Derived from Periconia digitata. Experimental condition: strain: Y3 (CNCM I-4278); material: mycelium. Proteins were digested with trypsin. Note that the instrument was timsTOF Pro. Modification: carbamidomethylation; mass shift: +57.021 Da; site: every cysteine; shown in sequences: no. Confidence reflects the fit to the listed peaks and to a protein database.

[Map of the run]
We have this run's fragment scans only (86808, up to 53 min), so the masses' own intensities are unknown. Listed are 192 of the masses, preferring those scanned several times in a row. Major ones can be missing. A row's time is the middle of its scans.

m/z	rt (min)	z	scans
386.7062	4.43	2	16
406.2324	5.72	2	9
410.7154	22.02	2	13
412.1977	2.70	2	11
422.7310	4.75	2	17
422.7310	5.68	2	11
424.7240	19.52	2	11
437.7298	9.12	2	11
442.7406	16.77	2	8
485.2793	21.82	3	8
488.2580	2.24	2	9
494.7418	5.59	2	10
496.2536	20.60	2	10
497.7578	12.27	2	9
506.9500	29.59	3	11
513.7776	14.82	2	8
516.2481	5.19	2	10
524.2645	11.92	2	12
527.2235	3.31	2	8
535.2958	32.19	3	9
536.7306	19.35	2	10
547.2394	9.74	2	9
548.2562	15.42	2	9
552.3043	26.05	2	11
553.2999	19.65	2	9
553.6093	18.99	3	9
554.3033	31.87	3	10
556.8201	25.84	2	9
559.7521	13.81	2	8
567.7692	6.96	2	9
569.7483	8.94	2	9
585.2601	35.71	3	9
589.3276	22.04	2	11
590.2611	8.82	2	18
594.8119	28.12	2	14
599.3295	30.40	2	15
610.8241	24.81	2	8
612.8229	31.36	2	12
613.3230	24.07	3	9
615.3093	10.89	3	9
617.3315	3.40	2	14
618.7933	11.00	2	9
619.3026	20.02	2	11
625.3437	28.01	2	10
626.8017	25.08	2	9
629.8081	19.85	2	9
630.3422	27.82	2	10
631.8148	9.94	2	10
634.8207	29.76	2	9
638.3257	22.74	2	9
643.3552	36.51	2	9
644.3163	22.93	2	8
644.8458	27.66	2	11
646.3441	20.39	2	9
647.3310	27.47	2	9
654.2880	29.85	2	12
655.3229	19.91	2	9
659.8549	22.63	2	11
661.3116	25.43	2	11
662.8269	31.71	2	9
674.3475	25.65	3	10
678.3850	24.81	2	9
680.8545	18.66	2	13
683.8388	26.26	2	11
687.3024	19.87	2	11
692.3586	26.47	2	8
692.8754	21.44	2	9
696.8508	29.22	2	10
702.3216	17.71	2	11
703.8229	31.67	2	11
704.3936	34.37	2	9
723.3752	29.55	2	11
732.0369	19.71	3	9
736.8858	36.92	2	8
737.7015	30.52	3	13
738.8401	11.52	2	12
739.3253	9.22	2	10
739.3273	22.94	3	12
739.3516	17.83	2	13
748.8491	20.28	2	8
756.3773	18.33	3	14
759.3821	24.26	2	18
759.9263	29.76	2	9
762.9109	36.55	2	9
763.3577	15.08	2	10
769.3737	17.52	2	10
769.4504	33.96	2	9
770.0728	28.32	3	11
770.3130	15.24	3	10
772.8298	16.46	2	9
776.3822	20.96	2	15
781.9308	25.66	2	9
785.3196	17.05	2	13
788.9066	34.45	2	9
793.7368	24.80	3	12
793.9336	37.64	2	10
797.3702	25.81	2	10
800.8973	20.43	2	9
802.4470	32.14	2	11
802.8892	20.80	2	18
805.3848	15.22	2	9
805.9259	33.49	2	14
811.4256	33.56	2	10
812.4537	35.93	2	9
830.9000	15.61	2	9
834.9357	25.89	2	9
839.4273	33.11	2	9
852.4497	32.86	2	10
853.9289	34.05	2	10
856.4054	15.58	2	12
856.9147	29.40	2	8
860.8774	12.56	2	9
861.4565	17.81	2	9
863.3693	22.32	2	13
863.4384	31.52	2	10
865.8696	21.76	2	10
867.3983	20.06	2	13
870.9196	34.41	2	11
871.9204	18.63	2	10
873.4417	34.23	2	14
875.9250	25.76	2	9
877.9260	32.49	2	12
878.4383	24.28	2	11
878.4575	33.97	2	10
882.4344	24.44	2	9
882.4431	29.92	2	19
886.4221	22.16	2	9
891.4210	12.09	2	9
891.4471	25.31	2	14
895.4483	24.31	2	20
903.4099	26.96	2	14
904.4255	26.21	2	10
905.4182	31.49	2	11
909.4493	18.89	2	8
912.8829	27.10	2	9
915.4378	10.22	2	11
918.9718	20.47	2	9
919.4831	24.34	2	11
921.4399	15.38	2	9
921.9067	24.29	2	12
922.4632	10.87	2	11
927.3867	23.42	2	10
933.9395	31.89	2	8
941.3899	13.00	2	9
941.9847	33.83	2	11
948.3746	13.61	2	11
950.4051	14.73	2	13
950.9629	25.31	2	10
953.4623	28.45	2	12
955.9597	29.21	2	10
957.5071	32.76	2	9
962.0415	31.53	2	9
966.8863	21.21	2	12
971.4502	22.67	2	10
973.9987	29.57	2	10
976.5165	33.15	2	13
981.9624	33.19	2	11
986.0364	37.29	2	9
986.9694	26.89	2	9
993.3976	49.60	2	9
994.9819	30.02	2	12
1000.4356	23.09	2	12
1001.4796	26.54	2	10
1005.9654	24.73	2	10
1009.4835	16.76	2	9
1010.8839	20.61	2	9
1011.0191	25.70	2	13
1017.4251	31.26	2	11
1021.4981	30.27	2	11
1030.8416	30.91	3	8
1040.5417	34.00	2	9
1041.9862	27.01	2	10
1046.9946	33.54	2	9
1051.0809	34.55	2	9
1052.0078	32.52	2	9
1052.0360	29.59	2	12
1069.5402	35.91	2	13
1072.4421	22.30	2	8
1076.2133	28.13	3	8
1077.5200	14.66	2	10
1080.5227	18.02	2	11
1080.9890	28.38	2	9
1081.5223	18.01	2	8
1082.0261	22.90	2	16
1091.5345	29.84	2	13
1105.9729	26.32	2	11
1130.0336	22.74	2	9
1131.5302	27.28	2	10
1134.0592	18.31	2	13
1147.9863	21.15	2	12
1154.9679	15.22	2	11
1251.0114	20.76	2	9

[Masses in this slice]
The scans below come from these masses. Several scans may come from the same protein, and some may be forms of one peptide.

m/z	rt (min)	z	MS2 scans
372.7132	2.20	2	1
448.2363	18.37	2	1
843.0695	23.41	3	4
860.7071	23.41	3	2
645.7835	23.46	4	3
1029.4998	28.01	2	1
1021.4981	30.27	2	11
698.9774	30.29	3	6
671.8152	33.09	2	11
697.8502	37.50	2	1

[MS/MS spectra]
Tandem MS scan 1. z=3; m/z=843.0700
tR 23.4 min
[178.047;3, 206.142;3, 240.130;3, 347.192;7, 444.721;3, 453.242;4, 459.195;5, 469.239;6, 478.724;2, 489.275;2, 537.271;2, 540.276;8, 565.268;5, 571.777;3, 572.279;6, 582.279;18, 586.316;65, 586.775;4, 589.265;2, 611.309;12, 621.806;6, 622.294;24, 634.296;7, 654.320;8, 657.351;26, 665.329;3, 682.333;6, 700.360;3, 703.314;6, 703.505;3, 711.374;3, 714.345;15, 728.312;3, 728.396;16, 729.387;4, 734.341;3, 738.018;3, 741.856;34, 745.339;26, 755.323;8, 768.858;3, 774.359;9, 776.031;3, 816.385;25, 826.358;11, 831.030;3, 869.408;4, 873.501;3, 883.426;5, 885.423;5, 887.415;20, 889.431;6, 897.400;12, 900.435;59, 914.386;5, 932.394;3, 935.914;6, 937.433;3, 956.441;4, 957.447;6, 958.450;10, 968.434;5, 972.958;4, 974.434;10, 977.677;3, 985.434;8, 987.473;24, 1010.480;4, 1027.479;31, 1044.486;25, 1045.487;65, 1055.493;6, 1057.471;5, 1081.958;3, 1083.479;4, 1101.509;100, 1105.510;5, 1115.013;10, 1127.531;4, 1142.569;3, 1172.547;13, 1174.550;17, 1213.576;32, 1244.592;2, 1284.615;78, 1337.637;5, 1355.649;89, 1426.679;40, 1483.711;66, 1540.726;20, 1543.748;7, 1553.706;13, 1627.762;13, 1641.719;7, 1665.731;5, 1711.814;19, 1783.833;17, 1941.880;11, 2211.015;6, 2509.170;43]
Fragment ions:
y13: 1101.509
b15: 1355.649
b14: 1284.615
b17: 1483.711
b11: 1045.487
y6: 586.316
y10: 900.435
b16: 1426.679
y18(2+): 741.856
b13: 1213.576
b11-H2O: 1027.479
y7: 657.351
b7: 745.339
y12: 1044.486
b8: 816.385
y11: 987.473
y15(2+): 622.294
b9: 887.415
b18: 1540.726
y21: 1711.814
b6: 582.279
y8: 728.396
y14: 1172.547
b19: 1627.762
b23: 1941.880
y26(2+): 1115.013
y3: 347.192
y26-H2O: 2211.015
b15-H2O: 1337.637
b9-H2O: 869.408
y14(2+): 586.775
b10-H2O: 956.441
b7-NH3: 728.312
y19-NH3(2+): 768.858
First choice: IANPDAYAASAPAAAAGGSGDAAPAAAEK (almost certain)

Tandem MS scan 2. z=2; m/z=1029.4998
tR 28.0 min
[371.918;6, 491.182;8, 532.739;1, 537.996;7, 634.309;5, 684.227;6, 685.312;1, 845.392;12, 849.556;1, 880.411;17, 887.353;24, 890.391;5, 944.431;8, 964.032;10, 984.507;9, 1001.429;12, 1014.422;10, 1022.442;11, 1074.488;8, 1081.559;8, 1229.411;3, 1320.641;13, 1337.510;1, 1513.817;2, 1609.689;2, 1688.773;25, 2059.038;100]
Fragment ions:
y17: 1688.773
y18(2+): 880.411
y13: 1320.641
b11: 984.507
b12: 1081.559
y11: 1074.488
First choice: AGAVAPGDVFVPAGNTGM(+15.99)EPGK (about even)

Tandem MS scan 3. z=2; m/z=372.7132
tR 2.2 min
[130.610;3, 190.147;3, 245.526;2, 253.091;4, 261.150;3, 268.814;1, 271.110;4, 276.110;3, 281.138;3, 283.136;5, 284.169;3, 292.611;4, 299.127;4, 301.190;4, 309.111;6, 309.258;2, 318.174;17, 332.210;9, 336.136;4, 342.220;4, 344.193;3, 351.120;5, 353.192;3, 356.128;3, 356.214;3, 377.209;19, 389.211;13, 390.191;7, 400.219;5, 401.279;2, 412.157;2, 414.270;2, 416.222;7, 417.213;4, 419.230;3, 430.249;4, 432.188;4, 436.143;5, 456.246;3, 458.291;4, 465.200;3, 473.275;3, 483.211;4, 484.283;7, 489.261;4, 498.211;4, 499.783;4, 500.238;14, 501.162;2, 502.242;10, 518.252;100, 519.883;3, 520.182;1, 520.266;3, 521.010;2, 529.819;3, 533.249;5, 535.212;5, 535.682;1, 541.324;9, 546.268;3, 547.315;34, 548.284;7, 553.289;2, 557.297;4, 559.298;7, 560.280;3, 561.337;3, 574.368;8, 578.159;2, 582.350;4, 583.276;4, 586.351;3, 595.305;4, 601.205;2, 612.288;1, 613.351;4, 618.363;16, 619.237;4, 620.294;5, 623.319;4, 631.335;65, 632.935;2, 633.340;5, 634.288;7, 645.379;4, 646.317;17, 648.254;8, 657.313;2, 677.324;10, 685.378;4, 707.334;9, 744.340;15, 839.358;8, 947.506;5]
Fragment ions:
y5: 518.252
y6: 631.335
y3: 318.174
y5-H2O: 500.238
y4: 389.211
y2: 261.150
b3: 356.214
First choice: LIEAGNK (almost certain)

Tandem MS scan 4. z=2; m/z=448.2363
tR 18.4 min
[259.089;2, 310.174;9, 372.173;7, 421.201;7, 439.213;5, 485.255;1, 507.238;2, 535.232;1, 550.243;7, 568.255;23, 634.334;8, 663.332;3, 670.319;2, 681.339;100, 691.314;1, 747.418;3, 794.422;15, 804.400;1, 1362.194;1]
Fragment ions:
y5: 681.339
y4: 568.255
y6: 794.422
y2: 310.174
y3-H2O: 421.201
y4-H2O: 550.243
int(LEE): 372.173
y3: 439.213
y5-H2O: 663.332
int(EE): 259.089
int(LLEE): 485.255
int(LEEY): 535.232
First choice: TLLEEYK (almost certain)

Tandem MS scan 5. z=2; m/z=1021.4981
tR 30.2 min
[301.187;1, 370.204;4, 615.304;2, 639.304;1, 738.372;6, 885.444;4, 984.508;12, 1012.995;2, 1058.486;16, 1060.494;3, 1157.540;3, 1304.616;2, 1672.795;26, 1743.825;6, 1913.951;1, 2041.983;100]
Fragment ions:
precursor: 2041.983
y17: 1672.795
y11: 1058.486
b11: 984.508
y18: 1743.825
b9: 738.372
b10: 885.444
b5: 370.204
y12: 1157.540
precursor-NH3(2+): 1012.995
y13: 1304.616
y3: 301.187
b8: 639.304
y20: 1913.951
First choice: AGAVAPGDVFVPAGNTGMEPGK (highly likely)

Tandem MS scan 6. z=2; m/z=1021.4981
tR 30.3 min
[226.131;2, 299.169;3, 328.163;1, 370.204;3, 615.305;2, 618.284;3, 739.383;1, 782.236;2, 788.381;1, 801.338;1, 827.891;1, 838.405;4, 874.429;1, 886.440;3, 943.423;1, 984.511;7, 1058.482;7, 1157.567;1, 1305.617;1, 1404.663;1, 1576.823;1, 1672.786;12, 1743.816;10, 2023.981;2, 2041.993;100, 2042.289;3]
Same precursor as scan 5 and at about the same time. The peaks in common include scan 5's b5, b11, y11, y17 and y18.
Fragment ions:
precursor: 2041.993
y17: 1672.786
y18: 1743.816
y11: 1058.482
b11: 984.511
b5: 370.204
b4: 299.169
y6: 618.284
int(PGDVFV): 615.305
y17-H2O(2+): 827.891
y12: 1157.567
y16(2+): 788.381
y10-H2O: 943.423
First choice: AGAVAPGDVFVPAGNTGMEPGK (highly likely)

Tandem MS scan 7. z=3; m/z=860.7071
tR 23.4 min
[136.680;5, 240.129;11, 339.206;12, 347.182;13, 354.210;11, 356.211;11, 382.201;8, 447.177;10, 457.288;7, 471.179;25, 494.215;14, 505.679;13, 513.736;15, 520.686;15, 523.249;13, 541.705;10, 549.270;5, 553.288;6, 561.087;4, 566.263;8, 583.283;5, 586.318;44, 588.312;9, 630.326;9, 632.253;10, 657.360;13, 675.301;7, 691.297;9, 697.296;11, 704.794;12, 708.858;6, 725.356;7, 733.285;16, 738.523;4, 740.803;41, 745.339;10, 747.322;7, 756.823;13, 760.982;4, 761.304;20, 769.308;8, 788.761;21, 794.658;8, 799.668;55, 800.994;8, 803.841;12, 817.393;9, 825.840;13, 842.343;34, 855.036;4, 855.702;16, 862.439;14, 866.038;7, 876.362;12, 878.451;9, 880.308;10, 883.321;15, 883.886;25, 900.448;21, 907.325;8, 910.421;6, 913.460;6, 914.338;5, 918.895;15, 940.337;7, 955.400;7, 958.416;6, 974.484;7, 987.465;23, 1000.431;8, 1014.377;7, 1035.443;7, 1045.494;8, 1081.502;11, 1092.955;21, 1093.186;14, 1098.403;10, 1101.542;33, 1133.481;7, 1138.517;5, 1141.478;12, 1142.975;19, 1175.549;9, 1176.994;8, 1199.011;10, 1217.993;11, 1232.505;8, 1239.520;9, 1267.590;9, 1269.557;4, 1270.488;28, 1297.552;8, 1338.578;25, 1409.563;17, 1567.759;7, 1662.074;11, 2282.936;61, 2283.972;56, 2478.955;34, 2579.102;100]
Fragment ions: none
First choice: no peptide assigned

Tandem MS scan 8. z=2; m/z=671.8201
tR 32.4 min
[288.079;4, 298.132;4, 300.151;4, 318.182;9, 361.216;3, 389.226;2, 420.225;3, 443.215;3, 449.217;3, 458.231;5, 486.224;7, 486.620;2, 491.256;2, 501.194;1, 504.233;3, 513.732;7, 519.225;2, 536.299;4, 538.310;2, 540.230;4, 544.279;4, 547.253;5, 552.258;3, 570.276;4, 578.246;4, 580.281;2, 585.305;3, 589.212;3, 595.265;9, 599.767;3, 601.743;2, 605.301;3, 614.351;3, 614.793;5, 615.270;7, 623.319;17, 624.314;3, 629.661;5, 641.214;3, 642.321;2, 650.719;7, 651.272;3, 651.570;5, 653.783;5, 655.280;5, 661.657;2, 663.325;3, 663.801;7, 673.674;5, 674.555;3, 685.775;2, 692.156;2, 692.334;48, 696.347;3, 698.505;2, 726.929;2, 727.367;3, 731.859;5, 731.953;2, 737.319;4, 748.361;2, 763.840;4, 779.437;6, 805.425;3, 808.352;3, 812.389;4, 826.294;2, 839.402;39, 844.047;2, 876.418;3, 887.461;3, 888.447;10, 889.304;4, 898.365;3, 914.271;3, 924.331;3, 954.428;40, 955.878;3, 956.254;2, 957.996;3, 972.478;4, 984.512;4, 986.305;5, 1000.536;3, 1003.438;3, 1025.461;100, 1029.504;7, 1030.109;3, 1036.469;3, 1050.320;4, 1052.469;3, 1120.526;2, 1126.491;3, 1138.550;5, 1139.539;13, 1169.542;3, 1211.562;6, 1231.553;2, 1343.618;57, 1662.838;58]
Fragment ions:
y8: 1025.461
y5: 692.334
y7: 954.428
y6: 839.402
b3: 318.182
y9: 1138.550
y4-NH3: 578.246
y8-H2O(2+): 504.233
b8: 876.418
y3-H2O: 449.217
b7: 748.361
y9-H2O: 1120.526
b4: 389.226
First choice: GFLADFPQYER (almost certain)

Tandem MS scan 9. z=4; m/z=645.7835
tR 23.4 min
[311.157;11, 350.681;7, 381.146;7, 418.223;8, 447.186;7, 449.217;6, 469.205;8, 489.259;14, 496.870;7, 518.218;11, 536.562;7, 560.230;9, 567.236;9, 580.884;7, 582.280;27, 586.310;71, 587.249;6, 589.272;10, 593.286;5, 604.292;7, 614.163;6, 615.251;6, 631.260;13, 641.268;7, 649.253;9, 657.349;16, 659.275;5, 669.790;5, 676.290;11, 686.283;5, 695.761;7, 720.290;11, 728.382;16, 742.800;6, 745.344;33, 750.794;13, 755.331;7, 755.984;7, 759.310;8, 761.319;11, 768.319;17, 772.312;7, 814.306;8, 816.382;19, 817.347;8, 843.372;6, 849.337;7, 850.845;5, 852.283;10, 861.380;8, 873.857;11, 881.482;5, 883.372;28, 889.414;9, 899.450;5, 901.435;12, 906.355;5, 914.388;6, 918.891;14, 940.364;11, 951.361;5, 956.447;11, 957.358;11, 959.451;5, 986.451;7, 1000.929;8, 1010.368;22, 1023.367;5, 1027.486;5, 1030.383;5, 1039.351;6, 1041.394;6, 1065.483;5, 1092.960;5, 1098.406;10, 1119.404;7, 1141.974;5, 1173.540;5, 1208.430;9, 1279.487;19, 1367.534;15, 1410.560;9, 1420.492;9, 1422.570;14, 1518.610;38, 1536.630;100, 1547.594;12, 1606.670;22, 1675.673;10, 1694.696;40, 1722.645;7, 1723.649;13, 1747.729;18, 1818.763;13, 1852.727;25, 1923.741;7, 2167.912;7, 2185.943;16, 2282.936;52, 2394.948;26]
Fragment ions:
y6: 586.310
y18-NH3: 1518.610
b7: 745.344
b6: 582.280
b21: 1852.727
y19: 1606.670
y15-NH3: 1279.487
b8: 816.382
y21-NH3: 1747.729
y18(2+): 768.319
y7: 657.349
y8: 728.382
y16: 1367.534
y5: 489.259
y22-NH3: 1818.763
int(PDAYA): 518.218
y21-H2O(2+): 873.857
b10-H2O: 956.447
y20-H2O: 1675.673
y14-NH3: 1208.430
y18-H2O(2+): 759.310
y4: 418.223
int(PDAY): 447.186
y25-NH3: 2167.912
precursor-H2O(4+): 641.268
b22: 1923.741
b11-H2O: 1027.486
y25(2+): 1092.960
y11-NH3: 1023.367
First choice: IANPDAYAASAPAAAAGGSGDAAPAAAEK with an iron(III) ion in place of three protons (+52.911 Da) (unlocalised) (about even)

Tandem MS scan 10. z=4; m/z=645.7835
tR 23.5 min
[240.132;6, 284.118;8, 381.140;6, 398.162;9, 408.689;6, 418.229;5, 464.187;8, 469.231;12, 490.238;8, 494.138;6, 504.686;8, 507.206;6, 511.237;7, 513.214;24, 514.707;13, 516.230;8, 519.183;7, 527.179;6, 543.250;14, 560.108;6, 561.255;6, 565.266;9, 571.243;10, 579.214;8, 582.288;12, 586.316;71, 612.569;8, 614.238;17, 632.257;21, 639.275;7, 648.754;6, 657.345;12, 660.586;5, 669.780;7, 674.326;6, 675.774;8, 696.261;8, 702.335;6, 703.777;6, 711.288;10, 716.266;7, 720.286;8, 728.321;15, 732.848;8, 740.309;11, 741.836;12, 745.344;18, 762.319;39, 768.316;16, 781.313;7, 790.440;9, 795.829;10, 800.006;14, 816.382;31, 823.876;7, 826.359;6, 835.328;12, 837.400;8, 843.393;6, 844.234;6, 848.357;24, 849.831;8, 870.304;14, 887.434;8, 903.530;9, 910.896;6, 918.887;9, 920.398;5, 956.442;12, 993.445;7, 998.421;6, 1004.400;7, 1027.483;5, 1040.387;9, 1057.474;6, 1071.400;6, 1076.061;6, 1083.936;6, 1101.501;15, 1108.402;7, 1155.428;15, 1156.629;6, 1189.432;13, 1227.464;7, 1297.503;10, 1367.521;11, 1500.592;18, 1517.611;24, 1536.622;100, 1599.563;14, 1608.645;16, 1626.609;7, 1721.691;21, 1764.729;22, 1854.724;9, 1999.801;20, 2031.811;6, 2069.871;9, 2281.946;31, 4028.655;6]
Fragment ions:
y6: 586.316
b8: 816.382
y26: 2281.946
y18-H2O: 1517.611
y21: 1764.729
b7: 745.344
y18(2+): 768.316
b7-NH3: 728.321
y7: 657.345
b10-H2O: 956.442
b6: 582.288
y16: 1367.521
y17-NH3(2+): 711.288
y26(4+): 571.243
b6-NH3: 565.266
y24: 2069.871
y11: 1040.387
b9: 887.434
int(APA): 240.132
y25-H2O(2+): 1083.936
y15(2+): 648.754
b11-H2O: 1027.483
y4: 418.229
First choice: IANPDAYAASAPAAAAGGSGDAAPAAAEK and an iron(III) ion in place of three protons (+52.911 Da), position not fixed by the fragments (about even)

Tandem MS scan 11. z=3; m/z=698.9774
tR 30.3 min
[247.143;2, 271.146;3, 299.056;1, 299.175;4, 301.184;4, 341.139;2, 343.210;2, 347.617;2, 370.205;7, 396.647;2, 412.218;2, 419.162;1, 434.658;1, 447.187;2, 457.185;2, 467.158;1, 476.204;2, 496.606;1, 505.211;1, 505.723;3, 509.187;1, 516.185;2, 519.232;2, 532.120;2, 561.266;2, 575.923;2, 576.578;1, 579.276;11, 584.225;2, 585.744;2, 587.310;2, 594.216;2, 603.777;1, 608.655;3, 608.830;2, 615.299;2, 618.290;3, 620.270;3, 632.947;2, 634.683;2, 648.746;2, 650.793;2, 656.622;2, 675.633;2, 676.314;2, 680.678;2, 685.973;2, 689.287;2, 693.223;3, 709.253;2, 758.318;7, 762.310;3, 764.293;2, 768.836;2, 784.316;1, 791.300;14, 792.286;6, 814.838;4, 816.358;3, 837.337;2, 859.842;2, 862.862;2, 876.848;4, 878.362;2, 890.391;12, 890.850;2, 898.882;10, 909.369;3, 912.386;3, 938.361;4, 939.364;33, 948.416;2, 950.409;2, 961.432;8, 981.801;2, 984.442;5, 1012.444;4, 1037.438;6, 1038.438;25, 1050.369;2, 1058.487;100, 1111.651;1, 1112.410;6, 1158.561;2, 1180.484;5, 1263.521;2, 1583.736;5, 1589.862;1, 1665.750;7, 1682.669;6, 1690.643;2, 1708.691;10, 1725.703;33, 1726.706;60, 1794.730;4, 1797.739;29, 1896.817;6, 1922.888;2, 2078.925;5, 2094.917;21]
Relative to scan 5, the neutral mass is about 52.93 Da heavier. Recurring here: that scan's b5, y3 and y11. Moved by the same mass: that scan's b9 to 791.300, b10 to 938.361, b11 to 1037.438, y17 to 1725.703.
Fragment ions:
y11: 1058.487
y17+i: 1726.706
y17: 1725.703
precursor: 2094.917
b9: 791.300
y9: 890.391
y12(2+): 579.276
y18(2+): 898.882
y17-NH3: 1708.691
y10: 961.432
b5: 370.205
b11: 1037.438
y3: 301.184
b10: 938.361
y21(2+): 1012.444
y16(2+): 814.838
b4: 299.175
b19: 1794.730
y8-NH3: 816.358
y6: 618.290
y5: 561.266
y19(2+): 948.416
int(VF): 247.143
y4-H2O: 412.218
int(TGME): 419.162
First choice: AGAVAPGDVFVPAGNTGMEPGK + an iron(III) ion in place of three protons (+52.911 Da) (site open) (highly likely)

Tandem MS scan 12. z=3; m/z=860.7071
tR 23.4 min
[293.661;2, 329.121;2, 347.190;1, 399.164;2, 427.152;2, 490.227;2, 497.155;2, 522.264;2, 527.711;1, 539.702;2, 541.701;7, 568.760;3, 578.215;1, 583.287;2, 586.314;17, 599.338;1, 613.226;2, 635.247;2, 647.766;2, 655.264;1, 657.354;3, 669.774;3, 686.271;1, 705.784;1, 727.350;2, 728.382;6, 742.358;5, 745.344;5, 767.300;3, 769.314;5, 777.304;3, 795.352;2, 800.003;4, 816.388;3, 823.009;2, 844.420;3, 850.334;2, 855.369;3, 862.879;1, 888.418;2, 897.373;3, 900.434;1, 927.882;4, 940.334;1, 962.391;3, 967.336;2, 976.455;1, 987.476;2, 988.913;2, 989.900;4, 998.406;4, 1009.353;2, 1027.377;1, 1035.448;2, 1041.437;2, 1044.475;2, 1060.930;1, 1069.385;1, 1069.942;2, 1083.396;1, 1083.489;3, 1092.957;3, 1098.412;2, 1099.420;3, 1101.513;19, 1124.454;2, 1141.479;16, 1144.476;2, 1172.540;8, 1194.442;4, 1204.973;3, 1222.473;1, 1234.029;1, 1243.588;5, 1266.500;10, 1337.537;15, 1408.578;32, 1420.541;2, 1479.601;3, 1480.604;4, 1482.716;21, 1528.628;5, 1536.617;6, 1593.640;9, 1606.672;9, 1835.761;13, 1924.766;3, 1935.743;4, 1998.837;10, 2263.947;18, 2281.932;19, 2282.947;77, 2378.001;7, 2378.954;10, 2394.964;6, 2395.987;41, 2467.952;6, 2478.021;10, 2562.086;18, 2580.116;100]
Fragment ions: none
First choice: no confident match

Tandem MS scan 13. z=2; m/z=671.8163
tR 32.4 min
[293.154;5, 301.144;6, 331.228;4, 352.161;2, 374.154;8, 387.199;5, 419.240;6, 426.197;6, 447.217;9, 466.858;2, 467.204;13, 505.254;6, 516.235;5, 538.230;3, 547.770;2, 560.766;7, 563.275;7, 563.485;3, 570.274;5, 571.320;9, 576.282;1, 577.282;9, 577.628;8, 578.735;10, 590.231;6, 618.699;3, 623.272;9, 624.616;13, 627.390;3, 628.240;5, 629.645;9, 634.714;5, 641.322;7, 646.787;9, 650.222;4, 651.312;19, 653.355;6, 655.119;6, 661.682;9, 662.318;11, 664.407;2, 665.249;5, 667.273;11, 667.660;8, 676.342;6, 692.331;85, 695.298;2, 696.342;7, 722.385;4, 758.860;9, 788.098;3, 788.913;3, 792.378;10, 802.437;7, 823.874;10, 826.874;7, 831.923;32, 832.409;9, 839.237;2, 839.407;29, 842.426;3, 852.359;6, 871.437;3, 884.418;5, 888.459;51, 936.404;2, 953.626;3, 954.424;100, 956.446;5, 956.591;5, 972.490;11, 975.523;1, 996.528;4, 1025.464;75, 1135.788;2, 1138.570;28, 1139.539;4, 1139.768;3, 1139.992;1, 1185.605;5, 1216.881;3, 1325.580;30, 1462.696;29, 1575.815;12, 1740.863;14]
Same precursor as scan 8 and at about the same time. Shared peaks include that scan's y5, y6, y7, y8 and y9.
Fragment ions:
y7: 954.424
y5: 692.331
y8: 1025.464
y6: 839.407
y9: 1138.570
b6: 651.312
y4-H2O: 577.282
y9-H2O(2+): 560.766
y7-H2O: 936.404
First choice: GFLADFPQYER (almost certain)

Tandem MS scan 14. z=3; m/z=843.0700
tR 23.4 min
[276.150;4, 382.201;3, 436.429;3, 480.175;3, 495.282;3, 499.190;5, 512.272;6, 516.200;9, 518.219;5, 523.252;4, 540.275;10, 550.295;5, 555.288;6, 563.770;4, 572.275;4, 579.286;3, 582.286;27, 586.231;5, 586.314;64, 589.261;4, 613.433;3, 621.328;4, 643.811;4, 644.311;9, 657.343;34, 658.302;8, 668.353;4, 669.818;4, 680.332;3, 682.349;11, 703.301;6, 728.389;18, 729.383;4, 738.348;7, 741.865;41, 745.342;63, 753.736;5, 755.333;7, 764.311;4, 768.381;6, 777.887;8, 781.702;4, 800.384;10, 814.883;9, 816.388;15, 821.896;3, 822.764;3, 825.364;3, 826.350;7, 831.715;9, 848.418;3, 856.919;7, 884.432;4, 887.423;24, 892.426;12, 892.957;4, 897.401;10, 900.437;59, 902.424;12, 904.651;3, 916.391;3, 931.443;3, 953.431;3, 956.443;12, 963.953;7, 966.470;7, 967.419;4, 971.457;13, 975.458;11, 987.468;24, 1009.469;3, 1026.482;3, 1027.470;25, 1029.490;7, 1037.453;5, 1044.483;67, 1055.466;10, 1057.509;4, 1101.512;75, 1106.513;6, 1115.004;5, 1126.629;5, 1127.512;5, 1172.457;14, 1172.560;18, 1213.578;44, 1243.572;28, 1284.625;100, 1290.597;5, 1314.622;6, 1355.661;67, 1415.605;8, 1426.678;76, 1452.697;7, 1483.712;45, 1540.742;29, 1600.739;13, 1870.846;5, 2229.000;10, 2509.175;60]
The same precursor as scan 1 and at about the same time. Recurring here: scan 1's y8, y10, y11, y12, y13, y14, y18(2+) and y26(2+).
Fragment ions:
b14: 1284.625
b16: 1426.678
y13: 1101.512
b15: 1355.661
y12: 1044.483
y6: 586.314
b7: 745.342
y10: 900.437
b17: 1483.712
b13: 1213.578
y18(2+): 741.865
y7: 657.343
b18: 1540.742
y15: 1243.572
b6: 582.286
b11-H2O: 1027.470
b9: 887.423
y11: 987.468
y14: 1172.560
y8: 728.389
b8: 816.388
b10-H2O: 956.443
y26: 2229.000
y19-H2O(2+): 768.381
y26-NH3(2+): 1106.513
y16: 1314.622
b22: 1870.846
y26(2+): 1115.004
int(PDAYA): 518.219
int(PDAYAA): 589.261
y25-H2O(2+): 1057.509
y2: 276.150
y12-H2O: 1026.482
First choice: IANPDAYAASAPAAAAGGSGDAAPAAAEK (almost certain)

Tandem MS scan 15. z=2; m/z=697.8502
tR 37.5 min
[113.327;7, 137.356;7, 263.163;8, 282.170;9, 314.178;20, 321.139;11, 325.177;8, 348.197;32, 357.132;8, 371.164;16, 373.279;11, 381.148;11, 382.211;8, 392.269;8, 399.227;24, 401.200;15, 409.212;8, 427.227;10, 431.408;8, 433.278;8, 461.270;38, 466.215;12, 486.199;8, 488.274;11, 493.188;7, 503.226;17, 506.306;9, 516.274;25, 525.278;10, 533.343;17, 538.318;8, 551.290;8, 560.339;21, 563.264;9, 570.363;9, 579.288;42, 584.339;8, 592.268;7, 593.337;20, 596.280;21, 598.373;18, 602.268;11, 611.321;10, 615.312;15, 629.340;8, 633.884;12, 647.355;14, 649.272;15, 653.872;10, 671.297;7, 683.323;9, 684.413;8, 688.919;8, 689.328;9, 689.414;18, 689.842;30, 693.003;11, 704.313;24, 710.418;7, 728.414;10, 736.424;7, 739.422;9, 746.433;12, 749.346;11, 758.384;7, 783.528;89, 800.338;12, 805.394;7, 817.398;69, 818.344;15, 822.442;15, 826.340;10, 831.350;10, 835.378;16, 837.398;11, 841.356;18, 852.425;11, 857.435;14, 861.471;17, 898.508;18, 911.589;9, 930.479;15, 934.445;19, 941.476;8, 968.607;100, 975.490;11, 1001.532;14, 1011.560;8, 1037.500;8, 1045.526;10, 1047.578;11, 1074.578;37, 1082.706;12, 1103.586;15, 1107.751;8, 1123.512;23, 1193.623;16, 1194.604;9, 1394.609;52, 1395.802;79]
Fragment ions:
b4: 461.270
b10: 1074.578
b3: 348.197
b5: 560.339
y9: 934.445
b8: 861.471
y8: 835.378
y8-NH3: 818.344
y6: 649.272
b7: 746.433
y3: 321.139
y11: 1194.604
a4: 433.278
First choice: SIFIVSVDNVSSQ (about even)

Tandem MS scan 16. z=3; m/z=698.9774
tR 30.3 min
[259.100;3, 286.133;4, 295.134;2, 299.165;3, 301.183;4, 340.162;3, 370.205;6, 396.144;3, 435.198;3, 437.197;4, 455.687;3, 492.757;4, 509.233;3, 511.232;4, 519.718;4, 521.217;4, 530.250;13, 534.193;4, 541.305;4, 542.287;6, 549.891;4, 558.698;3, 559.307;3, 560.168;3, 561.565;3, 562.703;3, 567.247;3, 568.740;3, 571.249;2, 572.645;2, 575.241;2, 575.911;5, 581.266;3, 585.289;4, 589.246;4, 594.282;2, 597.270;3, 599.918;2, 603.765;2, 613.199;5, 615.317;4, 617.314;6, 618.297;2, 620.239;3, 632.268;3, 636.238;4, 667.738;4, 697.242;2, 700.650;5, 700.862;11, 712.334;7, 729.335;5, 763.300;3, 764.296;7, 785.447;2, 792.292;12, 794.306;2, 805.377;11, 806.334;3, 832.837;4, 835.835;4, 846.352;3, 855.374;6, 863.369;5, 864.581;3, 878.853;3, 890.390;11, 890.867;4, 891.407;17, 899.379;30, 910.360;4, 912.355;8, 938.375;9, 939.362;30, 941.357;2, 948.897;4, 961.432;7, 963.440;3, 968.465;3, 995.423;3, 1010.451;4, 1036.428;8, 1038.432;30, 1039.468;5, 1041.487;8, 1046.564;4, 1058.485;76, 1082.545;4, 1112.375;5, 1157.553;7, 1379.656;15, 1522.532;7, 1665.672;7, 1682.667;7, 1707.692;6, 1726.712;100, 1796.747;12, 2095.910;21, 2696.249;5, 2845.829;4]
Fragment ions:
y11: 1058.485
y18: 1796.747
y9: 890.390
b10: 938.375
y11-NH3: 1041.487
b18: 1665.672
y12: 1157.553
y10: 961.432
b5: 370.205
y17-H2O: 1707.692
y17(2+): 863.369
y9-NH3(2+): 437.197
y3: 301.183
a10: 910.360
y16-NH3(2+): 806.334
b4: 299.165
y6: 618.297
First choice: AGAVAPGDVFVPAGNTGMEPGK + an iron(III) ion in place of three protons (+52.911 Da) (site open) (about even)

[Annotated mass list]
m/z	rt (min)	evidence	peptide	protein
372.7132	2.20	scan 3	LIEAGNK	60S acidic ribosomal protein P0 (A0A9W4XTE7)
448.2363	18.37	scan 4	TLLEEYK	60S acidic ribosomal protein P0 (A0A9W4XTE7)
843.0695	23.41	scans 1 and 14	IANPDAYAASAPAAAAGGSGDAAPAAAEK	60S acidic ribosomal protein P0 (A0A9W4XTE7)
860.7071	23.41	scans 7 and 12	unknown	-
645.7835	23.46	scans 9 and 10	IANPDAYAASAPAAAAGGSGDAAPAAAEK and an iron(III) ion in place of three protons (+52.911 Da), position not fixed by the fragments (only a guess)	60S acidic ribosomal protein P0 (A0A9W4XTE7), if the peptide is right
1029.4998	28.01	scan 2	AGAVAPGDVFVPAGNTGM(+15.99)EPGK (uncertain)	60S acidic ribosomal protein P0 (A0A9W4XTE7), if the peptide is right
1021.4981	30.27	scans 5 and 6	AGAVAPGDVFVPAGNTGMEPGK	60S acidic ribosomal protein P0 (A0A9W4XTE7)
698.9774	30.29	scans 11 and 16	AGAVAPGDVFVPAGNTGMEPGK + an iron(III) ion in place of three protons (+52.911 Da) (site open)	60S acidic ribosomal protein P0 (A0A9W4XTE7)
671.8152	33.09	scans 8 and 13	GFLADFPQYER	60S acidic ribosomal protein P0 (A0A9W4XTE7)
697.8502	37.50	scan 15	SIFIVSVDNVSSQ (uncertain)	60S acidic ribosomal protein P0 (A0A9W4XTE7), if the peptide is right

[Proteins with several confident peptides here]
- Scans 1, 3, 4, 5, 6, 8, 11, 13 and 14: 5 peptides of 60S acidic ribosomal protein P0 (PDIGIT_LOCUS5201, A0A9W4XTE7). These scans cover residues 17-23, 65-75, 111-132, 158-164 and 267-295 of its 313 residues. Scans 2, 9, 10, 15 and 16 may belong here too.